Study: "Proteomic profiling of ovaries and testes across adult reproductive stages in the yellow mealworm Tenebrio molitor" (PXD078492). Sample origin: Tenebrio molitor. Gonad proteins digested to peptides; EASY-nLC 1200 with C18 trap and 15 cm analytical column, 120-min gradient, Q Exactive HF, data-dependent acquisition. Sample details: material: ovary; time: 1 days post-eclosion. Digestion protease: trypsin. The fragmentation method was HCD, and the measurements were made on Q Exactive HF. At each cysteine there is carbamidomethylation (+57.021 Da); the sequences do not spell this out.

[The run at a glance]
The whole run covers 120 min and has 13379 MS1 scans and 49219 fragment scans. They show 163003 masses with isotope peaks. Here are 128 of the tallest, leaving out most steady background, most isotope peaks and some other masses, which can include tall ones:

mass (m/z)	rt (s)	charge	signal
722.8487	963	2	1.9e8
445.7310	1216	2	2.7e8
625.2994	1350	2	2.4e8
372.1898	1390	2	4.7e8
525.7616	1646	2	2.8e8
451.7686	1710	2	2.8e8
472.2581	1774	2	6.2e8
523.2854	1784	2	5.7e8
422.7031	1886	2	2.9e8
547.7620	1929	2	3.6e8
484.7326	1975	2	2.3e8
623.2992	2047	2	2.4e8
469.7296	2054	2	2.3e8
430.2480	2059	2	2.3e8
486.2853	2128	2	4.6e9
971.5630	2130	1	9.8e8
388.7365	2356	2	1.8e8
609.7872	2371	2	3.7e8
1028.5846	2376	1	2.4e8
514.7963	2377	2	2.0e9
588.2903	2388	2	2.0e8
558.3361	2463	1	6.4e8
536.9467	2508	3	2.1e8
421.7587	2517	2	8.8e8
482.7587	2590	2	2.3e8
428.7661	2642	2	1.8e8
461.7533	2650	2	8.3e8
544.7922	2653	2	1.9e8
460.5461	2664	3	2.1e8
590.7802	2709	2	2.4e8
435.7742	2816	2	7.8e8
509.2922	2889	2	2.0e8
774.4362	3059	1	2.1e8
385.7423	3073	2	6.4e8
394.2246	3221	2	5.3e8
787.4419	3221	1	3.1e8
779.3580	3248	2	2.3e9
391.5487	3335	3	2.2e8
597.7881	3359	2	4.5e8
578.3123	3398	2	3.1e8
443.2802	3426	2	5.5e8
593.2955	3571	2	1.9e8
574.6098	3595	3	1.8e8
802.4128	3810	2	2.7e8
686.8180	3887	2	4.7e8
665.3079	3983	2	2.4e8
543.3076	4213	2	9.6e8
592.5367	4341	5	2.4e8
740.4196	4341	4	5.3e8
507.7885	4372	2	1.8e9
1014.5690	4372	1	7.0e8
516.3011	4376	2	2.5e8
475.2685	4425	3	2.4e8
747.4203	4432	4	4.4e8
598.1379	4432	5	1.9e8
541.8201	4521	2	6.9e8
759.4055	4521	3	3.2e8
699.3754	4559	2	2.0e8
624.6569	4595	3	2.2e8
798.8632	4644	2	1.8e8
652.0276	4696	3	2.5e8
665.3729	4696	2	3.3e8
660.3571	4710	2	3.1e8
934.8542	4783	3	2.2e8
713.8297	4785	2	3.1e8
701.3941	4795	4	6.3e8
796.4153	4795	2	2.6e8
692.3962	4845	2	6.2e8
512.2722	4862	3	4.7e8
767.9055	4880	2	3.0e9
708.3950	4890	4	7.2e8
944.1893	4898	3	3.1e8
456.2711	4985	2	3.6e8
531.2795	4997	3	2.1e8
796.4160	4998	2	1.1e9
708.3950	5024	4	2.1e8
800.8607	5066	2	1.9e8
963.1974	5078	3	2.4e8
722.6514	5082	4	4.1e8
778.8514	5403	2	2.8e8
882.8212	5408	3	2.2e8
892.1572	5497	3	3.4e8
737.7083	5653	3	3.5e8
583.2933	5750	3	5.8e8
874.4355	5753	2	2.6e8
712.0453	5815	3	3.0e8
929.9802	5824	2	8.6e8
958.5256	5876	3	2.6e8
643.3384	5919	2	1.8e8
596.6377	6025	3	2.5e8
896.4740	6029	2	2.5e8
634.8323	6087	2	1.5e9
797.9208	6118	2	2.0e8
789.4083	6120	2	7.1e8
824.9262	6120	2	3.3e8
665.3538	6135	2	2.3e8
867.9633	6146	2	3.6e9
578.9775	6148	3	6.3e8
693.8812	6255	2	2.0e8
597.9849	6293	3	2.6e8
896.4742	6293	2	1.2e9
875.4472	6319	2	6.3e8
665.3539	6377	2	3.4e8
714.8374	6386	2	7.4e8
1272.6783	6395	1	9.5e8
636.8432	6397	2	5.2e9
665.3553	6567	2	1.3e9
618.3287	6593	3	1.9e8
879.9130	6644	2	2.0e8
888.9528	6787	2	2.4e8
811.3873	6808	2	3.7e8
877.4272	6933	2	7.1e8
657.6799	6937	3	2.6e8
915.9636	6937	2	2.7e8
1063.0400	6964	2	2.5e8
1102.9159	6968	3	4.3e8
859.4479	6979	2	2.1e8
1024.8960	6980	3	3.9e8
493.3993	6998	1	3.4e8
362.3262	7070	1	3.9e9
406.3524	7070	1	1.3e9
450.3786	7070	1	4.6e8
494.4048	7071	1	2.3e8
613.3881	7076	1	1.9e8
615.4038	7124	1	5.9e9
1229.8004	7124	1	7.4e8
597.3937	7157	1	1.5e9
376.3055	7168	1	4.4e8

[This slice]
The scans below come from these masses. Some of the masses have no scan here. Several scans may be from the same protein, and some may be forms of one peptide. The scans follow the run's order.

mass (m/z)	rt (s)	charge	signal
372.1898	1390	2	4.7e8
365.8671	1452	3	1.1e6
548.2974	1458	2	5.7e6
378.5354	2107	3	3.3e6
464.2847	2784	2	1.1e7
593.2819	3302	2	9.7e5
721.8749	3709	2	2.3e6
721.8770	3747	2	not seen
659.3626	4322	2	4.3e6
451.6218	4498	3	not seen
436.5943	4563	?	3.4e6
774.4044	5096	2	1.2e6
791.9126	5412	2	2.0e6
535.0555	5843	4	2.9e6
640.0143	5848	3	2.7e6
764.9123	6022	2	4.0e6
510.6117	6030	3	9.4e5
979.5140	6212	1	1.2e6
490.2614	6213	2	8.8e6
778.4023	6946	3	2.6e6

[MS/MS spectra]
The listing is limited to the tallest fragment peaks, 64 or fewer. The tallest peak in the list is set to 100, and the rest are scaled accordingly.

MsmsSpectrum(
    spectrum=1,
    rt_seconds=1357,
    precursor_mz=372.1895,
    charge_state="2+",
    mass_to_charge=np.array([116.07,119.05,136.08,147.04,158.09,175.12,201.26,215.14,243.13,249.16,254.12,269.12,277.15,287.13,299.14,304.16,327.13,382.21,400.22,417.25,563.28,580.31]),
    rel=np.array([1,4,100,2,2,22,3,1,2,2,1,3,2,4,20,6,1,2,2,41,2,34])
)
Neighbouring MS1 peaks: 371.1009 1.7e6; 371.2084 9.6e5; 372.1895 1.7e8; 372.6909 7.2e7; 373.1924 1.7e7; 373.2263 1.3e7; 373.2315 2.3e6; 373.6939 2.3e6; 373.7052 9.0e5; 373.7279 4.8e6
Peptide: not identified

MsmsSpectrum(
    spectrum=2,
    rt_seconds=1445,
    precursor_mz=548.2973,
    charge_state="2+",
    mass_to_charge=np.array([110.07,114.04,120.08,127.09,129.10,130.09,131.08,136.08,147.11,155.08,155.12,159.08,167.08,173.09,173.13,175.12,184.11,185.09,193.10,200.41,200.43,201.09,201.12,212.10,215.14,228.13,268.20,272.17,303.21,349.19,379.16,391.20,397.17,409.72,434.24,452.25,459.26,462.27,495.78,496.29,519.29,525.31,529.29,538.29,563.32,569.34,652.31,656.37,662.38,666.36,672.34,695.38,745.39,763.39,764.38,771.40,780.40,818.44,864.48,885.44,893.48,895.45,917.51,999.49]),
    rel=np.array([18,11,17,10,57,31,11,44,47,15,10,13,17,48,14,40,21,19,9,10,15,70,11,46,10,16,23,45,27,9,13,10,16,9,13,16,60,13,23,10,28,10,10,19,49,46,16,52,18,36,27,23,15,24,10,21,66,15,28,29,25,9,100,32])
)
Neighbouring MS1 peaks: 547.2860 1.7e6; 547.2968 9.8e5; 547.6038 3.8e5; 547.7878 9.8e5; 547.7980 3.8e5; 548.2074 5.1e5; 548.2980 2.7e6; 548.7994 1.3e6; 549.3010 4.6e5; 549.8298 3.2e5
Peptide: QTTTVTLSSR via the M+2 peak (confidence 0.90)
Protein: Dolichyl-diphosphooligosaccharide--protein glycosyltransferase subunit 1 (GEV33_002623, A0A8J6HST6)
Marked peaks:
y1	175.12
b2-18	212.10
y3	349.19
y4	462.27
parent-18^2	538.29
y5	563.32
y6	662.38
y8	864.48

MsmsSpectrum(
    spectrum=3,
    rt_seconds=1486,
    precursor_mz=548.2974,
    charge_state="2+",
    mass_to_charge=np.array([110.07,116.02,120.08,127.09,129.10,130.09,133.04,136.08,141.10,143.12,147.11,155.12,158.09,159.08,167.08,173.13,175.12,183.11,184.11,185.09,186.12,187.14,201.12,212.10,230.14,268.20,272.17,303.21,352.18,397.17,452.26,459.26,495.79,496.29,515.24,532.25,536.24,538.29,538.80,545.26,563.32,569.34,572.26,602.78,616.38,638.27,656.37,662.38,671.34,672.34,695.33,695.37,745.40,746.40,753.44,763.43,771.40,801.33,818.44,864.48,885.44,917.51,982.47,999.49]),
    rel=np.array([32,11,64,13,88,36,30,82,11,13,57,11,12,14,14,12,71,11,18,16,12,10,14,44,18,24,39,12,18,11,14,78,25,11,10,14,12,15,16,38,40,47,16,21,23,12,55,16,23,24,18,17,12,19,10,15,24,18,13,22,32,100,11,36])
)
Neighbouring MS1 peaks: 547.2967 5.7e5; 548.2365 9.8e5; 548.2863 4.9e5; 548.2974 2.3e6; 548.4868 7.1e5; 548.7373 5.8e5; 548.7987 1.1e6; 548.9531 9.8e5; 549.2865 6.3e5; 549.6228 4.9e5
Peptide: QTTTVTLSSR via the M+2 peak (confidence 0.99)
Protein: Dolichyl-diphosphooligosaccharide--protein glycosyltransferase subunit 1 (GEV33_002623, A0A8J6HST6)
Marked peaks:
y1-17	158.09
y1	175.12
b2-18	212.10
parent-18^2	538.29
parent-18^2+i	538.80
y5	563.32
y6	662.38
y7-17	746.40
y7	763.43
y8	864.48

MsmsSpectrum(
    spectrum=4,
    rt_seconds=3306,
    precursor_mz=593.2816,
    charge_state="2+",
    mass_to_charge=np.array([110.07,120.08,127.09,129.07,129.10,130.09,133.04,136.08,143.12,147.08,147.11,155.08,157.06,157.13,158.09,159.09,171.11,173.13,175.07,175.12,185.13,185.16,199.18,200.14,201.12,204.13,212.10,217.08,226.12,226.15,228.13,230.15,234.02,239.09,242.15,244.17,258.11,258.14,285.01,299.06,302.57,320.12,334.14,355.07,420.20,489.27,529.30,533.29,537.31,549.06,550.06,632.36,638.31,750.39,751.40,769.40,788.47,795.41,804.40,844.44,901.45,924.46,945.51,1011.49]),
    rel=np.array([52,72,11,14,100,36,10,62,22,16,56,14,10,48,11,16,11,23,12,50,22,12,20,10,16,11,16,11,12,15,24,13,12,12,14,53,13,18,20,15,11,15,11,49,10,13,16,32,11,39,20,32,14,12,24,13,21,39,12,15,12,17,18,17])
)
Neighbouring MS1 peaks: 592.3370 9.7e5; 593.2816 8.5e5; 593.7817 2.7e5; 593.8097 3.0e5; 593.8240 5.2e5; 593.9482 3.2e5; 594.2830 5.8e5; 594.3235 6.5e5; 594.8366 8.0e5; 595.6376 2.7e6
Peptide: SSSEYVLNMR (confidence 0.99)
Protein: Dolichyl-diphosphooligosaccharide--protein glycosyltransferase subunit 1 (GEV33_002623, A0A8J6HST6)
Marked peaks:
imm(Y)	136.08
a2	147.08
b2-18	157.06
y1-17	158.09
b2	175.07
y1	175.12
y3	420.20
y4	533.29
y5	632.36
y6	795.41
y7	924.46
y8	1011.49

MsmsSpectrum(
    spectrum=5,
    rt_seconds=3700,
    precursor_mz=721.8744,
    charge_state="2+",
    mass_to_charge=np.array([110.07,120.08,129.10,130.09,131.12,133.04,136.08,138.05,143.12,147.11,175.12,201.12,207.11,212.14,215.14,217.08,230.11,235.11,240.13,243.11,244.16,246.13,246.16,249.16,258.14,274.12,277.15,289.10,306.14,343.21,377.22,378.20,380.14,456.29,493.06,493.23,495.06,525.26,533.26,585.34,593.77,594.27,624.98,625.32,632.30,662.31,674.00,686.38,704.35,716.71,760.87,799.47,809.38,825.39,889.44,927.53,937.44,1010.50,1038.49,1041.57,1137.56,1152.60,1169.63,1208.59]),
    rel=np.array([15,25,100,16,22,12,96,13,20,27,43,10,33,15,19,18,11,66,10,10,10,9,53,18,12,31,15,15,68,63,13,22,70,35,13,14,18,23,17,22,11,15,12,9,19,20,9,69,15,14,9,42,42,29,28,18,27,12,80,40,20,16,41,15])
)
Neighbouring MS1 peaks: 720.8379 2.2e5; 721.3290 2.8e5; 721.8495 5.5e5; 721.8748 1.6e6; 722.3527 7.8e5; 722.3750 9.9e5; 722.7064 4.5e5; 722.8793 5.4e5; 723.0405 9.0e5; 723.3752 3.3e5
Peptide: ICQNQLTELPAR (confidence 0.99)
Protein: Uncharacterized protein (GEV33_013025, A0A8J6L7N4)
Marked peaks:
imm(C(cam))	133.04
y1	175.12
a2	246.13
y2	246.16
b2	274.12
y3	343.21
y4	456.29
y5	585.34
y6	686.38
y7	799.47
y8	927.53
y9	1041.57
y10-17	1152.60
y10	1169.63

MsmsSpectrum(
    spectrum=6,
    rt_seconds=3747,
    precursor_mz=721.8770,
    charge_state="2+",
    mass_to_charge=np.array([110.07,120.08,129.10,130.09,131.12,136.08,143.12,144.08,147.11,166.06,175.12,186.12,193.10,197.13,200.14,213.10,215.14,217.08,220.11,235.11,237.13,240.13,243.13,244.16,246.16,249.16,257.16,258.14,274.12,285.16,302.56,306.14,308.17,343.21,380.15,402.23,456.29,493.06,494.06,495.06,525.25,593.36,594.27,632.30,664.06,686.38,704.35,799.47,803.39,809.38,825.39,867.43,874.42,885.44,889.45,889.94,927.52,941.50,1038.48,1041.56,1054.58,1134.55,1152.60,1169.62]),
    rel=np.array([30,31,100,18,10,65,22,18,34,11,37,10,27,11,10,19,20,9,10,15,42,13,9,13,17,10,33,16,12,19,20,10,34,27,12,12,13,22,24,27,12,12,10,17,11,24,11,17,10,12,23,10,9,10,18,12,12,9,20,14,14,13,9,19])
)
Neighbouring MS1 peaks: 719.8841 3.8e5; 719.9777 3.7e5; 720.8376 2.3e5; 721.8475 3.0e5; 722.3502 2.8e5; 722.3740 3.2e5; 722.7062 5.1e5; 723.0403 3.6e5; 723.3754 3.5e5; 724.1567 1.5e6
Same precursor as scan 5. Recurring here: that scan's y2, y3, y4, y6, y7, y8, y9 and y10.
Peptide: ICQNQLTELPAR (confidence 0.99)
Protein: Uncharacterized protein (GEV33_013025, A0A8J6L7N4)
Marked peaks:
y1	175.12
y2	246.16
b2	274.12
y3	343.21
y4	456.29
y6	686.38
y7	799.47
y8	927.52
y9	1041.56
y10-17	1152.60
y10	1169.62

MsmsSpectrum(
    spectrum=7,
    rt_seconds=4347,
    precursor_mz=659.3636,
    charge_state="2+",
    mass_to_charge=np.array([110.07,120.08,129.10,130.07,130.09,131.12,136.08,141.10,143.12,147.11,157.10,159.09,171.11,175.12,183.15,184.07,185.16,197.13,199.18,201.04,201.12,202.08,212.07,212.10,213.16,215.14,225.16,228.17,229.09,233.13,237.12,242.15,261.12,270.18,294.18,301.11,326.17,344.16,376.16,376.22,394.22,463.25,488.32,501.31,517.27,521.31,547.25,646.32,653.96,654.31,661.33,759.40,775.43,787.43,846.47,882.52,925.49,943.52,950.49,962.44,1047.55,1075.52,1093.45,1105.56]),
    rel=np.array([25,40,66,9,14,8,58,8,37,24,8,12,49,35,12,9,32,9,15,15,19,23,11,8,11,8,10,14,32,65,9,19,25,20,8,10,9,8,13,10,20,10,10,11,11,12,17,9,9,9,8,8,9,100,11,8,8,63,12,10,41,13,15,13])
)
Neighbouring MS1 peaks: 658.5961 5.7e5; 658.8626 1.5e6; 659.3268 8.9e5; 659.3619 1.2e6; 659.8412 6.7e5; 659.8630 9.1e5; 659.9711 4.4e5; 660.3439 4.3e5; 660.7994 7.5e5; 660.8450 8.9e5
Peptide: GLVPYPNSITQK via the M+1 peak (confidence 0.99)
Protein: Dolichyl-diphosphooligosaccharide--protein glycosyltransferase subunit 1 (GEV33_002623, A0A8J6HST6)
Marked peaks:
y1-18	129.10
y1-17	130.09
imm(Y)	136.08
a2	143.12
y1	147.11
b2	171.11
b3	270.18
y3	376.22
y7^2	394.22
y7	787.43
y8	950.49
y9	1047.55

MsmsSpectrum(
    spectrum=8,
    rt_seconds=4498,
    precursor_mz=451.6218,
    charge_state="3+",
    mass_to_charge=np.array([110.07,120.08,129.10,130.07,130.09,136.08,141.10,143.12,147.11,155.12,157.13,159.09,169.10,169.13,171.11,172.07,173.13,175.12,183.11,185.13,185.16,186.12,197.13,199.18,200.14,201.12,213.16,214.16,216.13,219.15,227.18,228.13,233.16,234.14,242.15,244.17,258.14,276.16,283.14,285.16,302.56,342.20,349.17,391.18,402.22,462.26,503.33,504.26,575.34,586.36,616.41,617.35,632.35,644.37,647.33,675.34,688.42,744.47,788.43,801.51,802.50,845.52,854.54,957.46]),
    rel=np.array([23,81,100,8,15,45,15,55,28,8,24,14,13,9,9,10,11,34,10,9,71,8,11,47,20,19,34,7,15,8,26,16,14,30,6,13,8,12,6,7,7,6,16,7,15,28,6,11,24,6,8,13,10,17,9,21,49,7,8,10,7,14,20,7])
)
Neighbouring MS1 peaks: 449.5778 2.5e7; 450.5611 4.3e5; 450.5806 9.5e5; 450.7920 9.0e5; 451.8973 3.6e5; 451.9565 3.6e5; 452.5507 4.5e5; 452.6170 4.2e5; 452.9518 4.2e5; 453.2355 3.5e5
Peptide: GLLSKPSLLVTPK (confidence 0.65)
Protein: E3 SUMO-protein ligase RanBP2 (GEV33_004397, A0A8J6HPI8), if the peptide is right
Marked peaks:
y1-18	129.10
y1-17	130.09
a2	143.12
y1	147.11
b2	171.11
y2	244.17
b7^2	342.20
y8	854.54

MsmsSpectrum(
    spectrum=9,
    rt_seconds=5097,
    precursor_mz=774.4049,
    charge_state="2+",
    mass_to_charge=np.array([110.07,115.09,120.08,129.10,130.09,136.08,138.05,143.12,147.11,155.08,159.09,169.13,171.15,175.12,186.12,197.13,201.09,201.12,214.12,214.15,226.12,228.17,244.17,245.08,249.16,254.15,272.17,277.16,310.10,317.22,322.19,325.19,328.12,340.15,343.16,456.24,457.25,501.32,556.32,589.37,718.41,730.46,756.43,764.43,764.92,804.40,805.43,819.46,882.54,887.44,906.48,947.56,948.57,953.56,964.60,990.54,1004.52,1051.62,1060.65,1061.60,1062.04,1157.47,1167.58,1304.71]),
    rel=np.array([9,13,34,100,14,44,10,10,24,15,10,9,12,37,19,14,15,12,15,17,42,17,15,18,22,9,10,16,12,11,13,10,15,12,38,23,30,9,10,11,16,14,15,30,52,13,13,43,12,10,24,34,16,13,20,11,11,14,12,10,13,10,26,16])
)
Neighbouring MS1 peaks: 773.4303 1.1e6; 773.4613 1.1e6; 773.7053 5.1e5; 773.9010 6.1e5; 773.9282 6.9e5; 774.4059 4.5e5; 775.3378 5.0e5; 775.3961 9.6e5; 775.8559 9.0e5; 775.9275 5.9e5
Peptide: EAVNNLTSTVEELK via the M+1 peak (confidence 0.60)
Protein: E3 SUMO-protein ligase RanBP2 (GEV33_004397, A0A8J6HPI8), if the peptide is right
Marked peaks:
y1-18	129.10
y1-17	130.09
y1	147.11
b2	201.09
y7	805.43
y8	906.48

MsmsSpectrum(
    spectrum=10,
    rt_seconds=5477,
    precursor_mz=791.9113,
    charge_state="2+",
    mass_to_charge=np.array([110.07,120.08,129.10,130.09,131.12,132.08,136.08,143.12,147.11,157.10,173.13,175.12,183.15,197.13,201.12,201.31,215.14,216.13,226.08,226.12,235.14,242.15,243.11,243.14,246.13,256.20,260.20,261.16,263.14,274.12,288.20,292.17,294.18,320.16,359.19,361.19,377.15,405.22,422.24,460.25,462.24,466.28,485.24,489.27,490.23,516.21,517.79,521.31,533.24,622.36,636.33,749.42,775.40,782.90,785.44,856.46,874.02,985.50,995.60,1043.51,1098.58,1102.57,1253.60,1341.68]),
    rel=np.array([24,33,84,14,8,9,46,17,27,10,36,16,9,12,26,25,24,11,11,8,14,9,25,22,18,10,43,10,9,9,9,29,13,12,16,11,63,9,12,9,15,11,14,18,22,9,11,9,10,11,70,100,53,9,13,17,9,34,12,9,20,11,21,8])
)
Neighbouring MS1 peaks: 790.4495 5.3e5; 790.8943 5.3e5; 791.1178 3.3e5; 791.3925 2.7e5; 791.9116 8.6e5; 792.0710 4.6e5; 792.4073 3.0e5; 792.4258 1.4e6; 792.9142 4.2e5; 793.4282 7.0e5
Peptide: IENQIEAYTVQFK (confidence 0.99)
Protein: Dolichyl-diphosphooligosaccharide--protein glycosyltransferase subunit 1 (GEV33_002623, A0A8J6HST6)
Marked peaks:
imm(F)	120.08
y1-18	129.10
y1-17	130.09
imm(Y)	136.08
y1	147.11
a2	215.14
b2	243.14
y2	294.18
y3-17	405.22
y3	422.24
b4	485.24
y4	521.31
y5	622.36
parent-18^2	782.90
y7	856.46
y8	985.50
y9	1098.58

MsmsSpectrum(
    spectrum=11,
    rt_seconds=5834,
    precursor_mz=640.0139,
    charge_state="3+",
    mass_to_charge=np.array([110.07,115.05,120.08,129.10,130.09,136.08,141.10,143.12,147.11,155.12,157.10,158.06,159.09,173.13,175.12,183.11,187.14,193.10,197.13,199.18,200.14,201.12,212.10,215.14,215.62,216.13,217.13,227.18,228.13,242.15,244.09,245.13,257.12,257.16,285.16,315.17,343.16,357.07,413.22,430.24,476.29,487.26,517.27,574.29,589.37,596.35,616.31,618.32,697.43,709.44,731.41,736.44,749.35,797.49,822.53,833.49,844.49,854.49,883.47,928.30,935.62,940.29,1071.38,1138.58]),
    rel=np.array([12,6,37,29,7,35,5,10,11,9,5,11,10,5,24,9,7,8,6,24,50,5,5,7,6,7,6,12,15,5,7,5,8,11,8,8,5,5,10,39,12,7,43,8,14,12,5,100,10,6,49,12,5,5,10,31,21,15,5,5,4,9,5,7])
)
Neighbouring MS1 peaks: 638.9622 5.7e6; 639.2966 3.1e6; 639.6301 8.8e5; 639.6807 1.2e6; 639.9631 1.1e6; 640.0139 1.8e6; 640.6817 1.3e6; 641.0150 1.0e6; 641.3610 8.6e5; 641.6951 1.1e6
Peptide: LILHYENNSPFLTVTR via the M+1 peak (confidence 0.90)
Protein: Dolichyl-diphosphooligosaccharide--protein glycosyltransferase subunit 1 (GEV33_002623, A0A8J6HST6)
Marked peaks:
imm(H)	110.07
imm(F)	120.08
imm(Y)	136.08
y1	175.12
a2	199.18
b2	227.18
y4	476.29
y5	589.37
y6	736.44
y7	833.49
b7	883.47

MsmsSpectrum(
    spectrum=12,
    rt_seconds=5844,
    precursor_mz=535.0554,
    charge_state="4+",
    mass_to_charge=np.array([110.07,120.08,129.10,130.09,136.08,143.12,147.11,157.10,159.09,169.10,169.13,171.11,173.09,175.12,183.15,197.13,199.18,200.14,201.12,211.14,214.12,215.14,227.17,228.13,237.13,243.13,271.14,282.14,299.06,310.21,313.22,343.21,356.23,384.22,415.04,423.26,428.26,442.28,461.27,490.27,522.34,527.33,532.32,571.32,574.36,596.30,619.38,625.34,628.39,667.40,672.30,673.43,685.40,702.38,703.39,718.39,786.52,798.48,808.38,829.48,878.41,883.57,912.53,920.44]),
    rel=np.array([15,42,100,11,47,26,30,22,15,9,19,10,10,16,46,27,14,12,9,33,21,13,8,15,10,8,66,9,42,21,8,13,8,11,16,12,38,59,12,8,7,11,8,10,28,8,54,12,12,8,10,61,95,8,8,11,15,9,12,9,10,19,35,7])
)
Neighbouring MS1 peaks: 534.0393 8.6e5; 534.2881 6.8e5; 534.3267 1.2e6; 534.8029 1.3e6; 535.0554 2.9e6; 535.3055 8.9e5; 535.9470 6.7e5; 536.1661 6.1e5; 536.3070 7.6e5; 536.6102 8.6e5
Peptide: KVFDKIEITNSEIPVLYK via the M+1 peak (confidence 0.90)
Protein: Uncharacterized protein (GEV33_013025, A0A8J6L7N4)
Marked peaks:
imm(F)	120.08
y1-18	129.10
y1-17	130.09
imm(Y)	136.08
y1	147.11
b2-17	211.14
y3	423.26
b4	490.27
y4	522.34
y5	619.38
y12^2	703.39

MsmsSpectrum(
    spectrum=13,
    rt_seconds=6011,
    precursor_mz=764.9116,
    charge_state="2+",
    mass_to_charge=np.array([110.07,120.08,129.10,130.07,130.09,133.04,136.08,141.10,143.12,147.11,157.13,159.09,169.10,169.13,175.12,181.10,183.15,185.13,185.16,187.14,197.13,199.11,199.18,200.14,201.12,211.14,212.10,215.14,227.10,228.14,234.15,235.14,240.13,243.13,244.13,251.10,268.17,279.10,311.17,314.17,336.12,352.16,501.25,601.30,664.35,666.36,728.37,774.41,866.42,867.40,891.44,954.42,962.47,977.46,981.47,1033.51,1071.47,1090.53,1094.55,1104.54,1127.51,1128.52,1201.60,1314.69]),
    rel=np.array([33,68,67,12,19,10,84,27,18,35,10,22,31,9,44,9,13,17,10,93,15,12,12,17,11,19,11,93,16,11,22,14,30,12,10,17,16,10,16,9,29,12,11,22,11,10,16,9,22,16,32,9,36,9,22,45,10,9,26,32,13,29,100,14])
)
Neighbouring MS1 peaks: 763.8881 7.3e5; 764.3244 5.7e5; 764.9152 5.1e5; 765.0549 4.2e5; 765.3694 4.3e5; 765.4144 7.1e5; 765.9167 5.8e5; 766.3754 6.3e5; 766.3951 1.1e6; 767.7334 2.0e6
Peptide: TILPAAAYNIYYR (confidence 0.99)
Protein: Dolichyl-diphosphooligosaccharide--protein glycosyltransferase subunit 1 (GEV33_002623, A0A8J6HST6)
Marked peaks:
imm(Y)	136.08
internal PA-28	141.10
internal PA	169.10
y1	175.12
internal LP-28	183.15
a2	187.14
b2-18	197.13
internal NI-28	200.14
internal LP	211.14
b2	215.14
internal NI	228.14
internal PAA	240.13
internal PAAA	311.17
y3	501.25
y10^2	601.30
y5	728.37
y6	891.44
y7	962.47
y8	1033.51
y9	1104.54
y10	1201.60
y11	1314.69

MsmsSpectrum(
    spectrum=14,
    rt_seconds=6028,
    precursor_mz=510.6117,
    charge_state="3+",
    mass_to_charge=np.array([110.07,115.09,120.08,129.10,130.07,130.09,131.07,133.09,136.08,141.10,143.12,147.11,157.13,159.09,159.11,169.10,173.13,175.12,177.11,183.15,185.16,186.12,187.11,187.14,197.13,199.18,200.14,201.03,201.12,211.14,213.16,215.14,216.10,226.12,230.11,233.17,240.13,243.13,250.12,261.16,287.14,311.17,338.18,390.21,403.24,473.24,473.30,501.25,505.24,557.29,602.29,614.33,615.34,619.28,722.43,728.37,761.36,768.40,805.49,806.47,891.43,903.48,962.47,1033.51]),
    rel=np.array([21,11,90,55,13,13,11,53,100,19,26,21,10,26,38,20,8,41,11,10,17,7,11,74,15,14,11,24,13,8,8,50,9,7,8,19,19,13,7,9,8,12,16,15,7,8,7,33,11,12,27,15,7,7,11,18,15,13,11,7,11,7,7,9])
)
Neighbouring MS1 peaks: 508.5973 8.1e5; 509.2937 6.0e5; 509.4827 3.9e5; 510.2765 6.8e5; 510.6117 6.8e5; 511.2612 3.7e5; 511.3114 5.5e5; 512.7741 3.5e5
Peptide: TILPAAAYNIYYR via the M+1 peak (confidence 0.99)
Protein: Dolichyl-diphosphooligosaccharide--protein glycosyltransferase subunit 1 (GEV33_002623, A0A8J6HST6)
Marked peaks:
imm(Y)	136.08
y1	175.12
a2	187.14
b2-18	197.13
b2	215.14
internal PAA	240.13
internal PAAA	311.17
y2	338.18
y3	501.25
y4	614.33
y5	728.37
y6	891.43
y7	962.47
y8	1033.51

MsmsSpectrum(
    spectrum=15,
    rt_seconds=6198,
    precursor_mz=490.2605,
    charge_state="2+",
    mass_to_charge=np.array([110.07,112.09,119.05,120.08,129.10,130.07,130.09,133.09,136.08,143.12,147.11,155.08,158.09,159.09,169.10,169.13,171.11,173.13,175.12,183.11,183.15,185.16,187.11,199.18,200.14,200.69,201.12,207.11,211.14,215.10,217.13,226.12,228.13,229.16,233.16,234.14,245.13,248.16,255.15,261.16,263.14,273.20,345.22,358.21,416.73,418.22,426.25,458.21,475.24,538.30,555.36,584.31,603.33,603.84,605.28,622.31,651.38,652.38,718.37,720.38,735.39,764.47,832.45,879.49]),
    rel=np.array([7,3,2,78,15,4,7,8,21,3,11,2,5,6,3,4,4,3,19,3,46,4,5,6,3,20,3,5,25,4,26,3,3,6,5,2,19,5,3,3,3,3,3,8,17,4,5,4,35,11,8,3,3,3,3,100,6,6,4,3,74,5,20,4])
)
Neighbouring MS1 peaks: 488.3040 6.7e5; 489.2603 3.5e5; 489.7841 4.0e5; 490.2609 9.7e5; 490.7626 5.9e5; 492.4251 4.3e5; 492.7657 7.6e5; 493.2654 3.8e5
Peptide: FPLFGGWR (confidence 0.99)
Protein: Dolichyl-diphosphooligosaccharide--protein glycosyltransferase subunit 1 (GEV33_002623, A0A8J6HST6)
Marked peaks:
imm(R-17)	112.09
imm(F)	120.08
y1-17	158.09
imm(W)	159.09
y1	175.12
internal PL-28	183.15
internal PL	211.14
a2	217.13
b2	245.13
b3	358.21
y7^2	416.73
y3	418.22
y4-17	458.21
y4	475.24
y5-17	605.28
y5	622.31
y6-17	718.37
y6	735.39
y7	832.45

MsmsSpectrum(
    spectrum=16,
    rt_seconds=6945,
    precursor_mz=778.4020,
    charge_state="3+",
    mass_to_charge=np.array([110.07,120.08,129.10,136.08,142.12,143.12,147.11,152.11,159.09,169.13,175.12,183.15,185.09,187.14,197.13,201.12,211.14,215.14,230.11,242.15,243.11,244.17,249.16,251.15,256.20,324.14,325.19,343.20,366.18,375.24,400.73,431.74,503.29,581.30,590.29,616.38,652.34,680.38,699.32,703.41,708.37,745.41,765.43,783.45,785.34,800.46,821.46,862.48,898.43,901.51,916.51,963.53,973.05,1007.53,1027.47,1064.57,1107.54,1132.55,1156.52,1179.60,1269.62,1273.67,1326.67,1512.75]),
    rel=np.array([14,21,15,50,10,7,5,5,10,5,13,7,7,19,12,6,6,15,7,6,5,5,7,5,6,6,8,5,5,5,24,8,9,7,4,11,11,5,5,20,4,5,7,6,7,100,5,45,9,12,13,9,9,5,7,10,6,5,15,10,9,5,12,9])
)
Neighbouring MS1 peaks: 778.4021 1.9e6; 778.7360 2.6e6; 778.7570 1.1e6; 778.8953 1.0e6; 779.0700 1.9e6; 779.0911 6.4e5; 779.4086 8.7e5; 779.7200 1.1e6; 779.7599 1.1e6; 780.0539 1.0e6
Peptide: LTQLDLHWFDYTPSLQSLR (confidence 0.99)
Protein: Uncharacterized protein (GEV33_013025, A0A8J6L7N4)
Marked peaks:
imm(H)	110.07
imm(F)	120.08
imm(Y)	136.08
imm(W)	159.09
y1	175.12
internal PS	185.09
a2	187.14
b2-18	197.13
internal SL	201.12
b2	215.14
internal TQ	230.11
internal QL	242.15
internal LH	251.15
internal HW	324.14
b3-18	325.19
b3	343.20
internal DLH	366.18
y3	375.24
y7^2	400.73
y4	503.29
y10-18^2	581.30
y5	616.38
y6	703.41
y7-17	783.45
y7	800.46
b7	821.46
y8	901.51
b8	1007.53
y9	1064.57
y10	1179.60
b10	1269.62
y11	1326.67
y12	1512.75

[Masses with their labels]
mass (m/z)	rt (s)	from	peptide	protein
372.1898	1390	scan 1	unassigned	-
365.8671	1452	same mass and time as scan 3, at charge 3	QTTTVTLSSR via the M+2 peak	Dolichyl-diphosphooligosaccharide--protein glycosyltransferase subunit 1 (A0A8J6HST6)
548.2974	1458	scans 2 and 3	QTTTVTLSSR via the M+2 peak	Dolichyl-diphosphooligosaccharide--protein glycosyltransferase subunit 1 (A0A8J6HST6)
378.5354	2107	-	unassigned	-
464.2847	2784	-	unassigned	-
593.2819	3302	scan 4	SSSEYVLNMR	Dolichyl-diphosphooligosaccharide--protein glycosyltransferase subunit 1 (A0A8J6HST6)
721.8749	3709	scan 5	ICQNQLTELPAR	Uncharacterized protein (A0A8J6L7N4)
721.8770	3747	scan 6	ICQNQLTELPAR	Uncharacterized protein (A0A8J6L7N4)
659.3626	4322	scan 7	GLVPYPNSITQK via the M+1 peak	Dolichyl-diphosphooligosaccharide--protein glycosyltransferase subunit 1 (A0A8J6HST6)
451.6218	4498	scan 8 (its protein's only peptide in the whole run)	GLLSKPSLLVTPK (uncertain)	E3 SUMO-protein ligase RanBP2 (A0A8J6HPI8), if the peptide is right (rests on one peptide)
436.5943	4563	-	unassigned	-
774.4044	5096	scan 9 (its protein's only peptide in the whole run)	EAVNNLTSTVEELK via the M+1 peak (uncertain)	E3 SUMO-protein ligase RanBP2 (A0A8J6HPI8), if the peptide is right (rests on one peptide)
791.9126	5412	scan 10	IENQIEAYTVQFK	Dolichyl-diphosphooligosaccharide--protein glycosyltransferase subunit 1 (A0A8J6HST6)
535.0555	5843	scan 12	KVFDKIEITNSEIPVLYK via the M+1 peak	Uncharacterized protein (A0A8J6L7N4)
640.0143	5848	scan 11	LILHYENNSPFLTVTR via the M+1 peak	Dolichyl-diphosphooligosaccharide--protein glycosyltransferase subunit 1 (A0A8J6HST6)
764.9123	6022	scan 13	TILPAAAYNIYYR	Dolichyl-diphosphooligosaccharide--protein glycosyltransferase subunit 1 (A0A8J6HST6)
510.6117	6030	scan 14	TILPAAAYNIYYR via the M+1 peak	Dolichyl-diphosphooligosaccharide--protein glycosyltransferase subunit 1 (A0A8J6HST6)
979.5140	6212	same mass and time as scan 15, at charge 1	FPLFGGWR	Dolichyl-diphosphooligosaccharide--protein glycosyltransferase subunit 1 (A0A8J6HST6)
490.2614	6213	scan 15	FPLFGGWR	Dolichyl-diphosphooligosaccharide--protein glycosyltransferase subunit 1 (A0A8J6HST6)
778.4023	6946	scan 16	LTQLDLHWFDYTPSLQSLR	Uncharacterized protein (A0A8J6L7N4)

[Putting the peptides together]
- Scans 2, 3, 4, 7, 10, 11, 13, 14 and 15: 7 peptides of Dolichyl-diphosphooligosaccharide--protein glycosyltransferase subunit 1 (GEV33_002623, A0A8J6HST6). These scans cover residues 155-167, 187-198, 220-229, 263-278, 331-343, 369-376 and 395-404 of its 522 residues.
- Scans 5, 6, 12 and 16: 3 peptides of Uncharacterized protein (GEV33_013025, A0A8J6L7N4). These scans cover residues 162-179 and 505-535 of its 624 residues.